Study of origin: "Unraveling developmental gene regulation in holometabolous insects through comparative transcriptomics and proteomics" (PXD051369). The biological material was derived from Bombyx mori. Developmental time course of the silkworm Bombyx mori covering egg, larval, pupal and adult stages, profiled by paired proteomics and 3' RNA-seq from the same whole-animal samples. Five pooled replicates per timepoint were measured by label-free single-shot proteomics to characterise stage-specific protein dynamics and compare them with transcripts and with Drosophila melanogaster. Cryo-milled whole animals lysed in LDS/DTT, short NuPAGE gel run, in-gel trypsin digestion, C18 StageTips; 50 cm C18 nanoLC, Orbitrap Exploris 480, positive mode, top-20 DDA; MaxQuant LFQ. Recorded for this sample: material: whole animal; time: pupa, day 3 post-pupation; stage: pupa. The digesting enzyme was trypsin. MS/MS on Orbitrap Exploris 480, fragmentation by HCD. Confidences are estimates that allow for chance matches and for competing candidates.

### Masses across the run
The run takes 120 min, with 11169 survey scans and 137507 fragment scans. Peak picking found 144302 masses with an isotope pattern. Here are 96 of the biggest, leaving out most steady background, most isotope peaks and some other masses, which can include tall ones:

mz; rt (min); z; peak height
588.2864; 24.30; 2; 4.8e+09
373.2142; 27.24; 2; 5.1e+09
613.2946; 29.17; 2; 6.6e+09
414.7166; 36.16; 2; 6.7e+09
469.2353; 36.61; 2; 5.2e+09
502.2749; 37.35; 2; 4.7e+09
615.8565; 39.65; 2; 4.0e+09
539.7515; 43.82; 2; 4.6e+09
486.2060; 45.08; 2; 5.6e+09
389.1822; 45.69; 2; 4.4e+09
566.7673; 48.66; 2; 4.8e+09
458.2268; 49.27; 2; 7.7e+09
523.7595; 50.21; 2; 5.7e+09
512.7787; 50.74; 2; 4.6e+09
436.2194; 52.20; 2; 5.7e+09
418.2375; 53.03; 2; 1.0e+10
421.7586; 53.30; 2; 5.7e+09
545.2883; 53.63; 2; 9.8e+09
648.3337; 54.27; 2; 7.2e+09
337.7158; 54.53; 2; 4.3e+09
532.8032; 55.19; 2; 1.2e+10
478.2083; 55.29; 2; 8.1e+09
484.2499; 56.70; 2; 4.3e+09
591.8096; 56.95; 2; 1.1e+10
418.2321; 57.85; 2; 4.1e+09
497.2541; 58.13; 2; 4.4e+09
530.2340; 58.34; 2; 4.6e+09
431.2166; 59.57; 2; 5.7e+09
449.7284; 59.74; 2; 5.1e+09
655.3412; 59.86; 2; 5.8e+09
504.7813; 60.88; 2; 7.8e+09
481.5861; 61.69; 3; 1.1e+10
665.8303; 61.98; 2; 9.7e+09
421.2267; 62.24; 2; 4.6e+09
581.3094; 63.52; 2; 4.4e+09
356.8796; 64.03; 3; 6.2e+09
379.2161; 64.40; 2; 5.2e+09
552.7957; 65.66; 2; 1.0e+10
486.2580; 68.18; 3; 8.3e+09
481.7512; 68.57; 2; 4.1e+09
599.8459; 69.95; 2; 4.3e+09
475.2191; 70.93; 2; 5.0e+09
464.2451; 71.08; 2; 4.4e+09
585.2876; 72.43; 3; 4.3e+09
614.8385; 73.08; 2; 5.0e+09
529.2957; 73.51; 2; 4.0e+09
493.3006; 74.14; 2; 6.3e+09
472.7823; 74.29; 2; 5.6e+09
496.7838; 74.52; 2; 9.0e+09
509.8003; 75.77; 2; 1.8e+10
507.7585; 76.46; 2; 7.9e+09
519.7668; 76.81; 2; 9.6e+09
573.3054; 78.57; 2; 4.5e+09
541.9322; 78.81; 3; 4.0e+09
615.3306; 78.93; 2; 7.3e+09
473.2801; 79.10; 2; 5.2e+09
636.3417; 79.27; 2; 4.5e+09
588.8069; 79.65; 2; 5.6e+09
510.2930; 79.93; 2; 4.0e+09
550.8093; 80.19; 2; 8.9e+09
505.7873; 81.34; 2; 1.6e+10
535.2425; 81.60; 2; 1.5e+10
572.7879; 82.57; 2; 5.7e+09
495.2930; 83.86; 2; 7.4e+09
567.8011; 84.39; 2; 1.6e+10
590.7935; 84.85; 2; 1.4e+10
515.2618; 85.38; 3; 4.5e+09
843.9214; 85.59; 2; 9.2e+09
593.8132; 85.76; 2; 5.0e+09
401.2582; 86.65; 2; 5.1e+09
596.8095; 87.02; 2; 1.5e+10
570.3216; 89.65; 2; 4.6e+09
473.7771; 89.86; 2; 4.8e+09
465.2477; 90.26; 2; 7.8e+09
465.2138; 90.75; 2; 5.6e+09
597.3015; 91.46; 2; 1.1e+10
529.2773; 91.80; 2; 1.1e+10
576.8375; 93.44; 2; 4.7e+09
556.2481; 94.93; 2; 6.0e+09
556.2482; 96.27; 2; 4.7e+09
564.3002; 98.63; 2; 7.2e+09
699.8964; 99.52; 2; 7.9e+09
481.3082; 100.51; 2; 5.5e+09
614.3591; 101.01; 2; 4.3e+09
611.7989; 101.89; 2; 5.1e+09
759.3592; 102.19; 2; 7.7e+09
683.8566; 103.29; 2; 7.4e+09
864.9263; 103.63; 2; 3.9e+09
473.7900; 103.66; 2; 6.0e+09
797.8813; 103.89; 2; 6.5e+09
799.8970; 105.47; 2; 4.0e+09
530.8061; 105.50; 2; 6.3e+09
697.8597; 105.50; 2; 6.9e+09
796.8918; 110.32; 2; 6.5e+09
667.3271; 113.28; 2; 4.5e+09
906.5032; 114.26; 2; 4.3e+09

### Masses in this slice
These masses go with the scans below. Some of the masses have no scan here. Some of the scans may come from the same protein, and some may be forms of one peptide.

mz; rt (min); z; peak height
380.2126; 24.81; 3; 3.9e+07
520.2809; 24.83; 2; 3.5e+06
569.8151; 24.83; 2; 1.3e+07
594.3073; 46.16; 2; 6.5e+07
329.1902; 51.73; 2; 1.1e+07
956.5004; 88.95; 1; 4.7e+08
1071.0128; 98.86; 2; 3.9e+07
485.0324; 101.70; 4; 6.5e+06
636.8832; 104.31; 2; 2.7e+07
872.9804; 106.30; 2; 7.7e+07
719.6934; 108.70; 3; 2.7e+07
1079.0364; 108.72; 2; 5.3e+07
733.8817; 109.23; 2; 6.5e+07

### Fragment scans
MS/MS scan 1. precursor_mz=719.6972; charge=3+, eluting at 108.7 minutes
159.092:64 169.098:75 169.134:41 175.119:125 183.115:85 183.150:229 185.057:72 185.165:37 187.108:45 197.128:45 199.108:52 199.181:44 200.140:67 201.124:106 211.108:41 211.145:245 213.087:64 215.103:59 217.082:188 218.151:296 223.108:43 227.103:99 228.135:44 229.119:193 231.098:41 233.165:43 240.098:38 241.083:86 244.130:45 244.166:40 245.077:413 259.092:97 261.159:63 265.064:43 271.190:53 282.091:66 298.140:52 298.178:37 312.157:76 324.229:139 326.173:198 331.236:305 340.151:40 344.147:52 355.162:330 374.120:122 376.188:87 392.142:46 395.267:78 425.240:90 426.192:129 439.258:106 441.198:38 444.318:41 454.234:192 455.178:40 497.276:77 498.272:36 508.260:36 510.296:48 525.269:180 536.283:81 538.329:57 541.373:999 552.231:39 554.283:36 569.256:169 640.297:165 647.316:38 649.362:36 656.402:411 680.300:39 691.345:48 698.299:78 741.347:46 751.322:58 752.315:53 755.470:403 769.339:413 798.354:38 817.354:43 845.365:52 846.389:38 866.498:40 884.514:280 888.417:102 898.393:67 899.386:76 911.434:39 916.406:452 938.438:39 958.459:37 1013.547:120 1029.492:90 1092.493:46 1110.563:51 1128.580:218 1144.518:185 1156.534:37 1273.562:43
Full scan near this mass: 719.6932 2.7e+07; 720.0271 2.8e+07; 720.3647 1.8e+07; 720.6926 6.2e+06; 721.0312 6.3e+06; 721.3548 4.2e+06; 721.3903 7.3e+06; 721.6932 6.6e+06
Peaks accounted for: 169.098 b2, 183.150 int(PI-CO), 187.108 int(VD-CO), 199.108 int(PE-CO), 200.140 y2-H2O, 201.124 y2-NH3, 211.145 int(PI), 213.087 int(DP), 215.103 int(VD), 217.082 int(DE-CO), 218.151 y2, 227.103 int(PE), 228.135 int(QV), 229.119 int(LD), 231.098 int(EE-CO), 233.165 int(FL-CO), 241.083 int(EE-H2O), 245.077 int(DE), 259.092 int(EE), 261.159 int(FL), 271.190 y5++, 298.140 b3, 312.157 int(VDP), 324.229 int(PII), 326.173 int(DPI), 331.236 y3, 344.147 int(VDE), 355.162 int(PEQ), 374.120 int(DEE), 376.188 int(FLD), 395.267 int(PIIA), 425.240 int(VDPI), 439.258 int(DPII), 441.198 int(EVDP), 444.318 y4, 454.234 int(PEQV), 497.276 a5, 498.272 y9-H2O++, 525.269 b5, 541.373 y5, 569.256 int(PEQVD), 640.297 b6, 656.402 y6, 698.299 int(PEQVDE), 741.347 a7, 751.322 b7-H2O, 752.315 b7-NH3, 755.470 y7, 769.339 b7, 866.498 y8-H2O, 884.514 y8, 888.417 a8, 898.393 b8-H2O, 899.386 b8-NH3, 916.406 b8, 1013.547 y9, 1029.492 b9, 1110.563 y10-H2O, 1128.580 y10, 1144.518 b10, 1273.562 b11
Proposed sequence: APEQVDEFLDEEVDPIIAK, 90%
From: Adenylosuccinate lyase (A0A8R1WLQ0)

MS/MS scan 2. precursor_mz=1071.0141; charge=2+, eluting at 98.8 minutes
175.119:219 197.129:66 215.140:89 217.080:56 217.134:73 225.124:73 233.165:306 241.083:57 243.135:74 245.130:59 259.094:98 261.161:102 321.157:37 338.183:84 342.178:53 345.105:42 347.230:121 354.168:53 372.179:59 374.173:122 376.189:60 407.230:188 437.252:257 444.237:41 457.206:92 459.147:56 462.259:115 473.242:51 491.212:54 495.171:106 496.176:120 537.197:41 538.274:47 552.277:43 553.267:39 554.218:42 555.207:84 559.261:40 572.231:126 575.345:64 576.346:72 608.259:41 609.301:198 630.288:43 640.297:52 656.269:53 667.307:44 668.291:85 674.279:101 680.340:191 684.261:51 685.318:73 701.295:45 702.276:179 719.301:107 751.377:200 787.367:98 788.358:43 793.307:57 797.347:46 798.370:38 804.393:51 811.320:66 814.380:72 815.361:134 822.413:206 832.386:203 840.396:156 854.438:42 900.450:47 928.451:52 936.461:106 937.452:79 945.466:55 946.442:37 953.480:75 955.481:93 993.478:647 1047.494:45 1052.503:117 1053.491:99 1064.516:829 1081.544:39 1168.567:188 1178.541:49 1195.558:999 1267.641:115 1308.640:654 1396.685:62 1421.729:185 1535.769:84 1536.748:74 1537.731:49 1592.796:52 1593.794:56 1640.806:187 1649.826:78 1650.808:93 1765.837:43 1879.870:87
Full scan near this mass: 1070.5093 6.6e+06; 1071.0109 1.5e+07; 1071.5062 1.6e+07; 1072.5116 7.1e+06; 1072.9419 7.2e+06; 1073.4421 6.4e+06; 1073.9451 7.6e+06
Peaks accounted for: 215.140 a2, 225.124 b2-H2O, 243.135 b2, 354.168 b3-H2O, 372.179 b3, 374.173 int(EPF), 407.230 y3, 473.242 int(PFEV), 538.274 y4, 840.396 y8, 936.461 y9-NH3, 953.480 y9, 1064.516 y10-NH3, 1081.544 y10, 1168.567 y11, 1267.641 y12, 1396.685 y13, 1640.806 y15
Proposed sequence: ELEEPFEVSQIGSSAMPYK, 99%
From: Adenylosuccinate lyase (A0A8R1WLQ0)
Likely also present: FIDDGGNLLMAGNAAAGDVYR, charge 2, m/z 1070.51; its peaks: 175.119 y1, 261.161 b2, 338.183 y2, 376.189 b3, 437.252 y3, 491.212 b4, 552.277 y4, 609.301 y5, 680.340 y6, 719.301 b7, 751.377 y7, 822.413 y8, 832.386 b8, 945.466 b9, 993.478 y10, 1195.558 y12, 1308.640 y13, 1421.729 y14, 1535.769 y15, 1592.796 y16, 1879.870 y19

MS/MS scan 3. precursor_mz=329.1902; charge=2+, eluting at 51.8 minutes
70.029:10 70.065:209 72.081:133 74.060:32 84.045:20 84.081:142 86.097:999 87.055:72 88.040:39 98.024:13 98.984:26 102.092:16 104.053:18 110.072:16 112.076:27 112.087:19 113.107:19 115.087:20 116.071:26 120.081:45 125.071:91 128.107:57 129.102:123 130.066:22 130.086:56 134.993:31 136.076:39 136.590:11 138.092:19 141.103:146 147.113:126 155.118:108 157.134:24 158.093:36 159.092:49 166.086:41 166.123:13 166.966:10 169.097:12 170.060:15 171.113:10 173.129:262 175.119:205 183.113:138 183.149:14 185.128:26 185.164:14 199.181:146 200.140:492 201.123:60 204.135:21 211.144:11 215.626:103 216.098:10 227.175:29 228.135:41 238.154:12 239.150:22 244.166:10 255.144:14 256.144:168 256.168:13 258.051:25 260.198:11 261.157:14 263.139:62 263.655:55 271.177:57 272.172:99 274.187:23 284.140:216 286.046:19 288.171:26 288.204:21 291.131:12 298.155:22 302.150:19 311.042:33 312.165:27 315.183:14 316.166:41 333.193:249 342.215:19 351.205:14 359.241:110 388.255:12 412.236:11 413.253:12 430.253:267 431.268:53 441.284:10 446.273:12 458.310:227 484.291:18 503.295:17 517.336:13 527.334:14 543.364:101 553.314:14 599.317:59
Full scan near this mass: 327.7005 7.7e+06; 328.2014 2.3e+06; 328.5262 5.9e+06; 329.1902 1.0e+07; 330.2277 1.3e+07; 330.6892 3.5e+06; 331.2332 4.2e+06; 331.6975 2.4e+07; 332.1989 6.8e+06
Peaks accounted for: nothing assigned
Proposed sequence: unassigned

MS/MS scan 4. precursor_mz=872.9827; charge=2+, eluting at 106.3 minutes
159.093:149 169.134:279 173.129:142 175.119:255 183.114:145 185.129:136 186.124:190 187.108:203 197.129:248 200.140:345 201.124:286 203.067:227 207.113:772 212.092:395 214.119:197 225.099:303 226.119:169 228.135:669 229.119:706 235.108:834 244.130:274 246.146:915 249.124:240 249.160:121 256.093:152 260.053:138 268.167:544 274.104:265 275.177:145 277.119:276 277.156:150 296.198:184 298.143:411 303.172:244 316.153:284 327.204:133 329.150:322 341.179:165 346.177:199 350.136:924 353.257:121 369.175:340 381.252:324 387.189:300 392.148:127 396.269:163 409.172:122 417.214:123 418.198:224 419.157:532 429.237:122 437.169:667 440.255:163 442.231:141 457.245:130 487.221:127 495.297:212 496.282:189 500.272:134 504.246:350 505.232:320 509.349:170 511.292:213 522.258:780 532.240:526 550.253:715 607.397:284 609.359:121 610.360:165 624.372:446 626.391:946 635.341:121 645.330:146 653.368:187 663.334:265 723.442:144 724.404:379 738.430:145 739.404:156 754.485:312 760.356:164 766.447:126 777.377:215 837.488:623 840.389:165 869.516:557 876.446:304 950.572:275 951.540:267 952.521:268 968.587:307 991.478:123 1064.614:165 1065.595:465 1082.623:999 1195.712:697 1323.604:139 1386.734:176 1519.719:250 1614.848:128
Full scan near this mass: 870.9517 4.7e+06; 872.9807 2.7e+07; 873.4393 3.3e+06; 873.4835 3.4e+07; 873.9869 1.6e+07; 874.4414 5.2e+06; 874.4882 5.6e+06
Peaks accounted for: 169.134 int(PV-CO), 173.129 int(SL-CO), 183.114 int(SL-H2O), 185.129 int(AL), 186.124 int(NV-CO), 197.129 int(PV), 201.124 int(SL), 203.067 int(DS), 207.113 a2, 214.119 int(NV), 228.135 y2-H2O, 229.119 y2-NH3, 235.108 b2, 244.130 int(DK), 246.146 y2, 256.093 int(ADS-H2O), 268.167 int(PVA), 274.104 int(ADS), 298.143 int(DSL-H2O), 316.153 int(DSL), 327.204 int(INV), 329.150 int(NVD), 350.136 b3, 381.252 int(PVAL), 387.189 int(ADSL), 409.172 a4, 419.157 b4-H2O, 429.237 int(DSLI), 437.169 b4, 440.255 int(VDKP), 442.231 int(INVD), 457.245 int(NVDK), 495.297 int(PVALN), 522.258 a5, 532.240 b5-H2O, 550.253 b5, 609.359 y6-NH3, 626.391 y6, 635.341 a6, 645.330 b6-H2O, 663.334 b6, 754.485 y7, 760.356 b7-NH3, 777.377 b7, 869.516 y8, 876.446 b8, 950.572 y9-H2O, 968.587 y9, 991.478 b9, 1064.614 y10-H2O, 1065.595 y10-NH3, 1082.623 y10, 1195.712 y11, 1386.734 b13
Proposed sequence: YADSLINVDKPVALNI, 99%
From: Adenylosuccinate lyase (A0A8R1WLQ0)

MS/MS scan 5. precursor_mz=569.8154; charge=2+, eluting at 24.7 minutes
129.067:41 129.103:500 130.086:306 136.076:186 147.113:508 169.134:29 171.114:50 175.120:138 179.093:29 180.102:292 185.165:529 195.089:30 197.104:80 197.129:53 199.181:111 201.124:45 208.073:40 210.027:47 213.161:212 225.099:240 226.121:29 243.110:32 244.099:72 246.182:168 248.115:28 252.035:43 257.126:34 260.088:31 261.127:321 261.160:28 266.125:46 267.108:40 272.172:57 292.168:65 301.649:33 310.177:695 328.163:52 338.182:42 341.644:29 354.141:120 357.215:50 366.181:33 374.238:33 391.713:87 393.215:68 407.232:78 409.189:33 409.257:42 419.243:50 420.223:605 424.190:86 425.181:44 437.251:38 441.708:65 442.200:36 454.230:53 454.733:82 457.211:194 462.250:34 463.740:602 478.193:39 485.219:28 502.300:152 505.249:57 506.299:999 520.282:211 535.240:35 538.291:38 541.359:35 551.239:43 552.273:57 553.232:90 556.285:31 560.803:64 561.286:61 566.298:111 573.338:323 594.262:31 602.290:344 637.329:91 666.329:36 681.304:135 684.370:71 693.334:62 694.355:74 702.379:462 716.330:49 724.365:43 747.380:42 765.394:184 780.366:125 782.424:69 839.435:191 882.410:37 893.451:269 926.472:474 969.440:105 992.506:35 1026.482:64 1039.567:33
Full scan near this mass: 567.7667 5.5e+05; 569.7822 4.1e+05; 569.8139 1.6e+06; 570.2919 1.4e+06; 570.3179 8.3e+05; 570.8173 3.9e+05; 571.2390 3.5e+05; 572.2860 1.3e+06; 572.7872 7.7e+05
Peaks accounted for: 129.067 int(AG), 129.103 y1-H2O, 130.086 y1-NH3, 147.113 y1, 185.165 a2, 197.104 int(SH-CO), 201.124 int(LS), 213.161 b2, 225.099 int(SH), 246.182 y2, 257.126 int(GAQ), 267.108 int(HE), 328.163 int(AGAQ), 338.182 int(LSH), 354.141 int(SHE), 357.215 y3-NH3, 374.238 y3, 409.257 a4, 419.243 b4-H2O, 420.223 y8++, 425.181 int(SHEA), 437.251 b4, 454.733 y9-H2O++, 463.740 y9++, 502.300 y5, 520.282 y10++, 566.298 b5, 573.338 y6, 637.329 b6, 684.370 y7-H2O, 694.355 b7, 702.379 y7, 747.380 b8-H2O, 765.394 b8, 839.435 y8, 893.451 b9, 926.472 y9
Proposed sequence: VLSHEAGAQVK, 99%
From: Adenylosuccinate lyase (A0A8R1WLQ0)

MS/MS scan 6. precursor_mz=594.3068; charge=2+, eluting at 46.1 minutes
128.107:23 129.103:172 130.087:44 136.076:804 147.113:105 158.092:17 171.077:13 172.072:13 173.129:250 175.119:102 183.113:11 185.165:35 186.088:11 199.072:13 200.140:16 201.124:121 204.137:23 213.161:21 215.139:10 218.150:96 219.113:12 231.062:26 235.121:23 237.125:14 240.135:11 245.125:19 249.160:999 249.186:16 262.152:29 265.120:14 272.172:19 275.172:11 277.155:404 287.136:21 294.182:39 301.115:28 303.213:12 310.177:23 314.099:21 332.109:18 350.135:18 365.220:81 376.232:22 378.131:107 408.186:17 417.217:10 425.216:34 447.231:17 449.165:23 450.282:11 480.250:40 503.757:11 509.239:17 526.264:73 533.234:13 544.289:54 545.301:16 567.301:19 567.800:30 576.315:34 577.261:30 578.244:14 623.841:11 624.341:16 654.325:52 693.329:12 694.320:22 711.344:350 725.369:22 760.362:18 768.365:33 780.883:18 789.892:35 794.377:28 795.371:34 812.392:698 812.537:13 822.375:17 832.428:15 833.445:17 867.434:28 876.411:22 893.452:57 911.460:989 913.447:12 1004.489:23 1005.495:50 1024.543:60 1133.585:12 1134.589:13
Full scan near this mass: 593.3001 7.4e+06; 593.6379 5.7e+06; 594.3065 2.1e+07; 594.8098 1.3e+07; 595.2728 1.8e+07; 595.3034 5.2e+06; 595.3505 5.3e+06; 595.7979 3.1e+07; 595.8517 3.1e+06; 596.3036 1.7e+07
Peaks accounted for: 136.076 Y immonium, 158.092 y1-NH3, 173.129 int(VT-CO), 175.119 y1, 183.113 int(VT-H2O), 185.165 int(IV-CO), 186.088 int(GQ), 201.124 int(VT), 213.161 int(IV), 237.125 int(TY-CO), 245.125 y2-NH3, 249.160 a2, 262.152 y2, 265.120 int(TY), 277.155 b2, 287.136 int(TGQ), 408.186 y3-NH3, 425.216 y3, 447.231 y8-H2O++, 509.239 y4-NH3, 526.264 y4, 654.325 y5, 693.329 y6-H2O, 694.320 y6-NH3, 711.344 y6, 794.377 y7-H2O, 795.371 y7-NH3, 812.392 y7, 893.452 y8-H2O, 911.460 y8, 1024.543 y9
Proposed sequence: YIVTGQTYSR, 99%
From: Adenylosuccinate lyase (A0A8R1WLQ0)

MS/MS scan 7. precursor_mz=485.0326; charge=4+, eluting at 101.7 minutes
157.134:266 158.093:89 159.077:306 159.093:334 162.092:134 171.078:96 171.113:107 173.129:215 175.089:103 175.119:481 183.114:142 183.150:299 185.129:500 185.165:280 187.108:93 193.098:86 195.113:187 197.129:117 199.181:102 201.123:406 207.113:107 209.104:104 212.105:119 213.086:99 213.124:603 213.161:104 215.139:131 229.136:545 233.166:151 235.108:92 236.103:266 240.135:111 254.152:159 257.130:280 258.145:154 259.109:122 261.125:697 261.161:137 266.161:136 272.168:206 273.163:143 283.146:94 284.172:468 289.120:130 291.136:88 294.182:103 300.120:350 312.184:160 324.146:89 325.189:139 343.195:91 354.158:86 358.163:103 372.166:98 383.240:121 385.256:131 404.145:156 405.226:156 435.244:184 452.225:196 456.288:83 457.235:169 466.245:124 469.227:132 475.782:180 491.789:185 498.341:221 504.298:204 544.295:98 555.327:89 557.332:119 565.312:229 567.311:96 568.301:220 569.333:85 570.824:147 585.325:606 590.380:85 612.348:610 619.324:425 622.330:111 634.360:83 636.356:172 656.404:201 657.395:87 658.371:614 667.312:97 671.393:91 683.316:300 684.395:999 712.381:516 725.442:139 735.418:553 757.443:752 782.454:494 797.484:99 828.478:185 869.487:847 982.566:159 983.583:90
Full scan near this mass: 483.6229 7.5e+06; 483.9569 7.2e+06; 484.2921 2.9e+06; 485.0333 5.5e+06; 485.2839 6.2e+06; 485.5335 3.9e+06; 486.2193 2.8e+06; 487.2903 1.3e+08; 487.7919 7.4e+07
Peaks accounted for: 240.135 int(LSG-H2O), 258.145 int(LSG), 266.161 y2-H2O, 284.172 y2, 325.189 b3-H2O, 343.195 b3, 358.163 int(DLE), 383.240 y3, 435.244 y9++, 456.288 b4, 491.789 y10++, 555.327 y5, 557.332 a5, 567.311 b5-H2O, 568.301 b5-NH3, 569.333 b11-H2O++, 570.824 y12++, 585.325 b5, 612.348 y6, 656.404 a6, 684.395 b6, 782.454 y8, 797.484 b7, 869.487 y9, 982.566 y10
Proposed sequence: KVDLEVISALSGLGATVHK, 99%
From: Adenylosuccinate lyase (A0A8R1WLQ0)

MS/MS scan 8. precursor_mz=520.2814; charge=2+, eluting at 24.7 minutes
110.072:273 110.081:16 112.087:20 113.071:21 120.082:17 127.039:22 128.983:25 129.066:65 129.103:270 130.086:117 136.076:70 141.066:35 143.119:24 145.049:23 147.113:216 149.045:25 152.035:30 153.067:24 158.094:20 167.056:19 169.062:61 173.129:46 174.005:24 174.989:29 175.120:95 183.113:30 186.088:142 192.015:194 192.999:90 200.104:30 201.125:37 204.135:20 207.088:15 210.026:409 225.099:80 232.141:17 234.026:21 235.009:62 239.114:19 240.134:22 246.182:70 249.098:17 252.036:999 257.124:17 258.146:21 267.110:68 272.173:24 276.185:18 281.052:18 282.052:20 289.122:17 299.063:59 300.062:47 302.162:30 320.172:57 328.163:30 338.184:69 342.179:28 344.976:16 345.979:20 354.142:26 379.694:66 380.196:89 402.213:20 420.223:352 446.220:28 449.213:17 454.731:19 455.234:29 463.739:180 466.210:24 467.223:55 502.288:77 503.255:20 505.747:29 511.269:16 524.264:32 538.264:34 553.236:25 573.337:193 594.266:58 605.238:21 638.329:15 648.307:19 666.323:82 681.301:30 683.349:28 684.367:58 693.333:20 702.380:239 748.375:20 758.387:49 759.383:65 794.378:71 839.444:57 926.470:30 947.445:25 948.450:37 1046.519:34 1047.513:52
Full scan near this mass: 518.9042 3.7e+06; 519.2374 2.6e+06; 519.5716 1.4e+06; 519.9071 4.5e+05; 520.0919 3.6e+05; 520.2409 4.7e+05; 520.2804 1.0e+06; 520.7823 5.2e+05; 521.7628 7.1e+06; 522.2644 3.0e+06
Relative to scan 5, the neutral mass is about 99.07 Da lighter. The two peak together, so the shorter may have broken off the longer in the ion source. Recurring here: that scan's y1, y2, y6, y7, y8, y8++, y9 and y9++. Shifted by that mass: that scan's b4 to 338.184 (b3 here), b5 to 467.223 (b4 here), b6 to 538.264 (b5 here), b8 to 666.323 (b7 here), b9 to 794.378 (b8 here).
Peaks accounted for: 110.072 H immonium, 129.103 y1-H2O, 130.086 y1-NH3, 147.113 y1, 173.129 a2, 183.113 b2-H2O, 200.104 int(AGA), 201.125 b2, 246.182 y2, 257.124 int(GAQ), 320.172 b3-H2O, 328.163 int(AGAQ), 338.184 b3, 354.142 int(SHE), 420.223 y8++, 449.213 b4-H2O, 454.731 y9-H2O++, 463.739 y9++, 467.223 b4, 538.264 b5, 573.337 y6, 638.329 a7, 648.307 b7-H2O, 666.323 b7, 684.367 y7-H2O, 702.380 y7, 794.378 b8, 839.444 y8, 926.470 y9
Proposed sequence: LSHEAGAQVK, 99%
From: Adenylosuccinate lyase (A0A8R1WLQ0)

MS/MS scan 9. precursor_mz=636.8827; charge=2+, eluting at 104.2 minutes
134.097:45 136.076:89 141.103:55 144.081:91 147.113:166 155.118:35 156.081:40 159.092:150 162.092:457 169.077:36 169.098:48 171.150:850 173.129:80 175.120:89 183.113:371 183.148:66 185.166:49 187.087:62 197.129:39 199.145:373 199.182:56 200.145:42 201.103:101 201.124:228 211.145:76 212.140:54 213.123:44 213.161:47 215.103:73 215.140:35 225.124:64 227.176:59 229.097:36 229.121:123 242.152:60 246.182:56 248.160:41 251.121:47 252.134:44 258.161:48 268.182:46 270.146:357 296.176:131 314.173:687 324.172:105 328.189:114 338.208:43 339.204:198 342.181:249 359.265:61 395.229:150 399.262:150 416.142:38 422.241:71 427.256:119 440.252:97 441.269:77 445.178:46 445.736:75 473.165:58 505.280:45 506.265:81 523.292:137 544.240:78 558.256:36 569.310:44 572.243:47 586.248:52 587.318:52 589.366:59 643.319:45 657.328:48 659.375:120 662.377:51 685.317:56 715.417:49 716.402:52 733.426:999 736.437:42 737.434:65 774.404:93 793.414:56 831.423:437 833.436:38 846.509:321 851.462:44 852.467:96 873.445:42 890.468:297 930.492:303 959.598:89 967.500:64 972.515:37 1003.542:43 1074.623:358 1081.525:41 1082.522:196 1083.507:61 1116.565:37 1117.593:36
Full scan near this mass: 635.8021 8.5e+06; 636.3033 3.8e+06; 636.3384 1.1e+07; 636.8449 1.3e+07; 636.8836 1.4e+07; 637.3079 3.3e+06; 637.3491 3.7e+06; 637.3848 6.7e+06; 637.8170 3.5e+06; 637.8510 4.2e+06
Peaks accounted for: 147.113 y1, 171.150 a2, 199.145 b2, 314.173 b3, 328.189 int(VDI), 339.204 int(PIQ), 395.229 y3, 399.262 a4, 427.256 b4, 440.252 int(PIQT), 441.269 int(VDIL), 505.280 y4-H2O, 506.265 y4-NH3, 523.292 y4, 587.318 int(PIQTF), 715.417 y6-H2O, 716.402 y6-NH3, 733.426 y6, 846.509 y7, 959.598 y8, 1074.623 y9
Proposed sequence: VVDILPIQTFK, 99%
From: Peptidase S1 domain-containing protein (A0A8R2AIW4)

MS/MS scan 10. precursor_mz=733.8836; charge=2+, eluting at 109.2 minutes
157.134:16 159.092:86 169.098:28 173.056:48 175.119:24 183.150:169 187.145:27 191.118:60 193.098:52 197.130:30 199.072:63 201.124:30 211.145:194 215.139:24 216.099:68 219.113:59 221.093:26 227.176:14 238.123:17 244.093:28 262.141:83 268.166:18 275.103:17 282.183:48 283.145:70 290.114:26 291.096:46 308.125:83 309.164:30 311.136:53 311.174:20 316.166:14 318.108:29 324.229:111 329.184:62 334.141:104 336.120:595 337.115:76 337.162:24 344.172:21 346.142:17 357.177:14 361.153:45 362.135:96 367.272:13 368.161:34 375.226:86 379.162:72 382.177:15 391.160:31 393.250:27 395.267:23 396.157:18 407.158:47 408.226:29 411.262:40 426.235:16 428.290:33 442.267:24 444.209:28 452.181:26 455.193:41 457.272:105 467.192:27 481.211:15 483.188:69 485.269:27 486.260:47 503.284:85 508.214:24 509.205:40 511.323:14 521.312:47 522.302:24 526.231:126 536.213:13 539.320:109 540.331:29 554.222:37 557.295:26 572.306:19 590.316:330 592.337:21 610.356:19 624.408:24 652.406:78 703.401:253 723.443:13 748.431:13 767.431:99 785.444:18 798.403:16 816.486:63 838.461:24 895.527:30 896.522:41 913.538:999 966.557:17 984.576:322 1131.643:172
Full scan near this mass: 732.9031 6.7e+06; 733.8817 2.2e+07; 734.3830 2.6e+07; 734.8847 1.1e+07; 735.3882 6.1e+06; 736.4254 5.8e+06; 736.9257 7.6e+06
Peaks accounted for: 169.098 int(AP), 173.056 b2, 183.150 int(PI-CO), 191.118 int(FA-CO), 193.098 int(GY-CO), 201.124 int(IS), 211.145 int(PI), 216.099 int(SQ), 219.113 int(FA), 221.093 int(GY), 227.176 int(II), 262.141 y2, 282.183 int(API), 308.125 a3, 311.174 int(ISQ-H2O), 316.166 int(FAP), 318.108 b3-H2O, 324.229 int(PII), 329.184 int(ISQ), 336.120 b3, 357.177 int(QLD), 368.161 int(GYF), 375.226 y3, 382.177 int(YFA), 395.267 int(APII), 411.262 int(PIIS), 442.267 int(IISQ), 444.209 int(SQLD), 455.193 a4, 457.272 y8++, 483.188 b4, 485.269 y4-H2O, 486.260 y4-NH3, 503.284 y4, 526.231 a5, 536.213 b5-H2O, 539.320 int(PIISQ), 554.222 b5, 572.306 y5-H2O, 590.316 y5, 652.406 int(PIISQL), 703.401 y6, 816.486 y7, 895.527 y8-H2O, 913.538 y8, 966.557 y9-H2O, 984.576 y9, 1131.643 y10
Proposed sequence: DGYFAPIISQLDK, 99%
From: Adenylosuccinate lyase (A0A8R1WLQ0)

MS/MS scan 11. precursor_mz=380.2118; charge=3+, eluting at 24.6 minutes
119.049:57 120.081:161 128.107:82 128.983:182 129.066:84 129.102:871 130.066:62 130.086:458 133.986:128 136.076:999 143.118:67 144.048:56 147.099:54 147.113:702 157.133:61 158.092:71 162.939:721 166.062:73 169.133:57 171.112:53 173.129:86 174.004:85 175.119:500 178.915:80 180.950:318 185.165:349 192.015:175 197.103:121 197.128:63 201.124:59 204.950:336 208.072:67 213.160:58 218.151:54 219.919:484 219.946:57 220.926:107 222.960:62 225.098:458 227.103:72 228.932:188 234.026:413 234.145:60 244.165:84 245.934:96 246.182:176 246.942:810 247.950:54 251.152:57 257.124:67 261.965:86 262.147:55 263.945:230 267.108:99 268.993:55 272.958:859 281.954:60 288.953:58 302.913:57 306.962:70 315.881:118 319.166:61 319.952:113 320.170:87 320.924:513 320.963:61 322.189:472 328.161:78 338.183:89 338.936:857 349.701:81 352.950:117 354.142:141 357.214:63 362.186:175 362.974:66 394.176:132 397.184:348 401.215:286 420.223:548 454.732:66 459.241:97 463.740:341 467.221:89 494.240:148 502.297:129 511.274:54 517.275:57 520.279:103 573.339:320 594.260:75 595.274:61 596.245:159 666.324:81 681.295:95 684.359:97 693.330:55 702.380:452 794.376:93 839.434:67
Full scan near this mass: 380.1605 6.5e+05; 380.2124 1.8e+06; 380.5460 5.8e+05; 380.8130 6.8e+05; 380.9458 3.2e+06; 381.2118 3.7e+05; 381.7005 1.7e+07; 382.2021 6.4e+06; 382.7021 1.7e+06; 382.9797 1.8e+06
Same neutral mass as scan 5, in a different charge state and at about the same time. Recurring here: that scan's y2, y5, y6, y7, y8, y8++, y9++ and y10++.
Peaks accounted for: 129.102 y1-H2O, 130.086 y1-NH3, 147.113 y1, 185.165 a2, 213.160 b2, 246.182 y2, 257.124 int(GAQ), 319.166 b6++, 320.170 int(LSH-H2O), 328.161 int(AGAQ), 338.183 int(LSH), 354.142 int(SHE), 357.214 y3-NH3, 420.223 y8++, 454.732 y9-H2O++, 463.740 y9++, 502.297 y5, 511.274 y10-H2O++, 520.279 y10++, 573.339 y6, 684.359 y7-H2O, 702.380 y7, 839.434 y8
Proposed sequence: VLSHEAGAQVK, 99%
From: Adenylosuccinate lyase (A0A8R1WLQ0)

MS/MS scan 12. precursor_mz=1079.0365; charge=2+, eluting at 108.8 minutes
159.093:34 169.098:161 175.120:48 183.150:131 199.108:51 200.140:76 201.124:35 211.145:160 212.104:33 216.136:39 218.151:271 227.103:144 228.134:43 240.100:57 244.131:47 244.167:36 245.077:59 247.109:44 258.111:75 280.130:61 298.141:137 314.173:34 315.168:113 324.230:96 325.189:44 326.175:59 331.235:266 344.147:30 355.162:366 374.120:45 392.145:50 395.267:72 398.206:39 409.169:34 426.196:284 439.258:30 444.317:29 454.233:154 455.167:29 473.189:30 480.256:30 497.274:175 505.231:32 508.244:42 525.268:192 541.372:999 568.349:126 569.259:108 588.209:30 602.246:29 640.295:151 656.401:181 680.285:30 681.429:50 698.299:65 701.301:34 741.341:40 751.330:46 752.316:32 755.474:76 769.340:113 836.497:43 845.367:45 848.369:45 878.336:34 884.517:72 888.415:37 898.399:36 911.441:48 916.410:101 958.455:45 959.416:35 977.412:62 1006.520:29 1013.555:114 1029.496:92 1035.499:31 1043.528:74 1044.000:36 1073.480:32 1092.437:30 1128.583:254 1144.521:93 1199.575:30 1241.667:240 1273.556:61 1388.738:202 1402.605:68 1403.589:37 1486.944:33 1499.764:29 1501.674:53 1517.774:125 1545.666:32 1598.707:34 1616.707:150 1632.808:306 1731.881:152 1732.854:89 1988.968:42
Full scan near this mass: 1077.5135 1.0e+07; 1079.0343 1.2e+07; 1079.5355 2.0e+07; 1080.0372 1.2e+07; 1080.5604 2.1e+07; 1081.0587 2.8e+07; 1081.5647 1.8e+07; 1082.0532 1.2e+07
Same neutral mass as scan 1, in a different charge state and at about the same time. The peaks in common include scan 1's y3, y4, y5, y6, y7, y8, y9 and y10.
Peaks accounted for: 169.098 b2, 183.150 int(PI-CO), 199.108 int(PE-CO), 200.140 y2-H2O, 201.124 y2-NH3, 211.145 int(PI), 218.151 y2, 227.103 int(PE), 228.134 int(QV), 240.100 int(EQ-H2O), 245.077 int(DE), 258.111 int(EQ), 280.130 b3-H2O, 298.141 b3, 324.230 int(PII), 331.235 y3, 344.147 int(VDE), 355.162 int(PEQ), 374.120 int(DEE), 392.145 int(DEF), 395.267 int(PIIA), 398.206 a4, 409.169 b4-NH3, 426.196 b4, 439.258 int(DPII), 444.317 y4, 454.233 int(PEQV), 473.189 int(DEEV), 497.274 a5, 505.231 int(DEFL), 508.244 b5-NH3, 525.268 b5, 541.372 y5, 569.259 int(PEQVD), 640.295 b6, 656.401 y6, 698.299 int(PEQVDE), 741.341 a7, 751.330 b7-H2O, 752.316 b7-NH3, 755.474 y7, 769.340 b7, 884.517 y8, 888.415 a8, 898.399 b8-H2O, 916.410 b8, 1013.555 y9, 1029.496 b9, 1043.528 y18++, 1128.583 y10, 1144.521 b10, 1241.667 y11, 1273.556 b11, 1388.738 y12, 1402.605 b12, 1499.764 y13-H2O, 1501.674 b13, 1517.774 y13, 1616.707 b14, 1632.808 y14, 1731.881 y15, 1988.968 y17
Proposed sequence: APEQVDEFLDEEVDPIIAK, 99%
From: Adenylosuccinate lyase (A0A8R1WLQ0)

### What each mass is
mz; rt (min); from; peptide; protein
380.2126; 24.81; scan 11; VLSHEAGAQVK; Adenylosuccinate lyase (A0A8R1WLQ0)
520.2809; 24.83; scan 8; LSHEAGAQVK; Adenylosuccinate lyase (A0A8R1WLQ0)
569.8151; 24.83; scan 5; VLSHEAGAQVK; Adenylosuccinate lyase (A0A8R1WLQ0)
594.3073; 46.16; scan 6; YIVTGQTYSR; Adenylosuccinate lyase (A0A8R1WLQ0)
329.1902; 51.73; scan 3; no label; -
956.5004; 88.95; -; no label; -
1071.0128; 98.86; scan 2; ELEEPFEVSQIGSSAMPYK; Adenylosuccinate lyase (A0A8R1WLQ0)
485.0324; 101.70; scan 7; KVDLEVISALSGLGATVHK; Adenylosuccinate lyase (A0A8R1WLQ0)
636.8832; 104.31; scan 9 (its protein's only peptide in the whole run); VVDILPIQTFK; Peptidase S1 domain-containing protein (A0A8R2AIW4) (rests on one peptide)
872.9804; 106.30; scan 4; YADSLINVDKPVALNI; Adenylosuccinate lyase (A0A8R1WLQ0)
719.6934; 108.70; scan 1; APEQVDEFLDEEVDPIIAK; Adenylosuccinate lyase (A0A8R1WLQ0)
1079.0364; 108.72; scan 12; APEQVDEFLDEEVDPIIAK; Adenylosuccinate lyase (A0A8R1WLQ0)
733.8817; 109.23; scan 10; DGYFAPIISQLDK; Adenylosuccinate lyase (A0A8R1WLQ0)

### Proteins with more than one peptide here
- Scans 1, 2, 4, 5, 6, 7, 8, 10, 11 and 12: 8 peptides of Adenylosuccinate lyase (A0A8R1WLQ0). These scans cover residues 241-269, 282-300, 410-420, 435-447 and 458-492 of its 492 residues.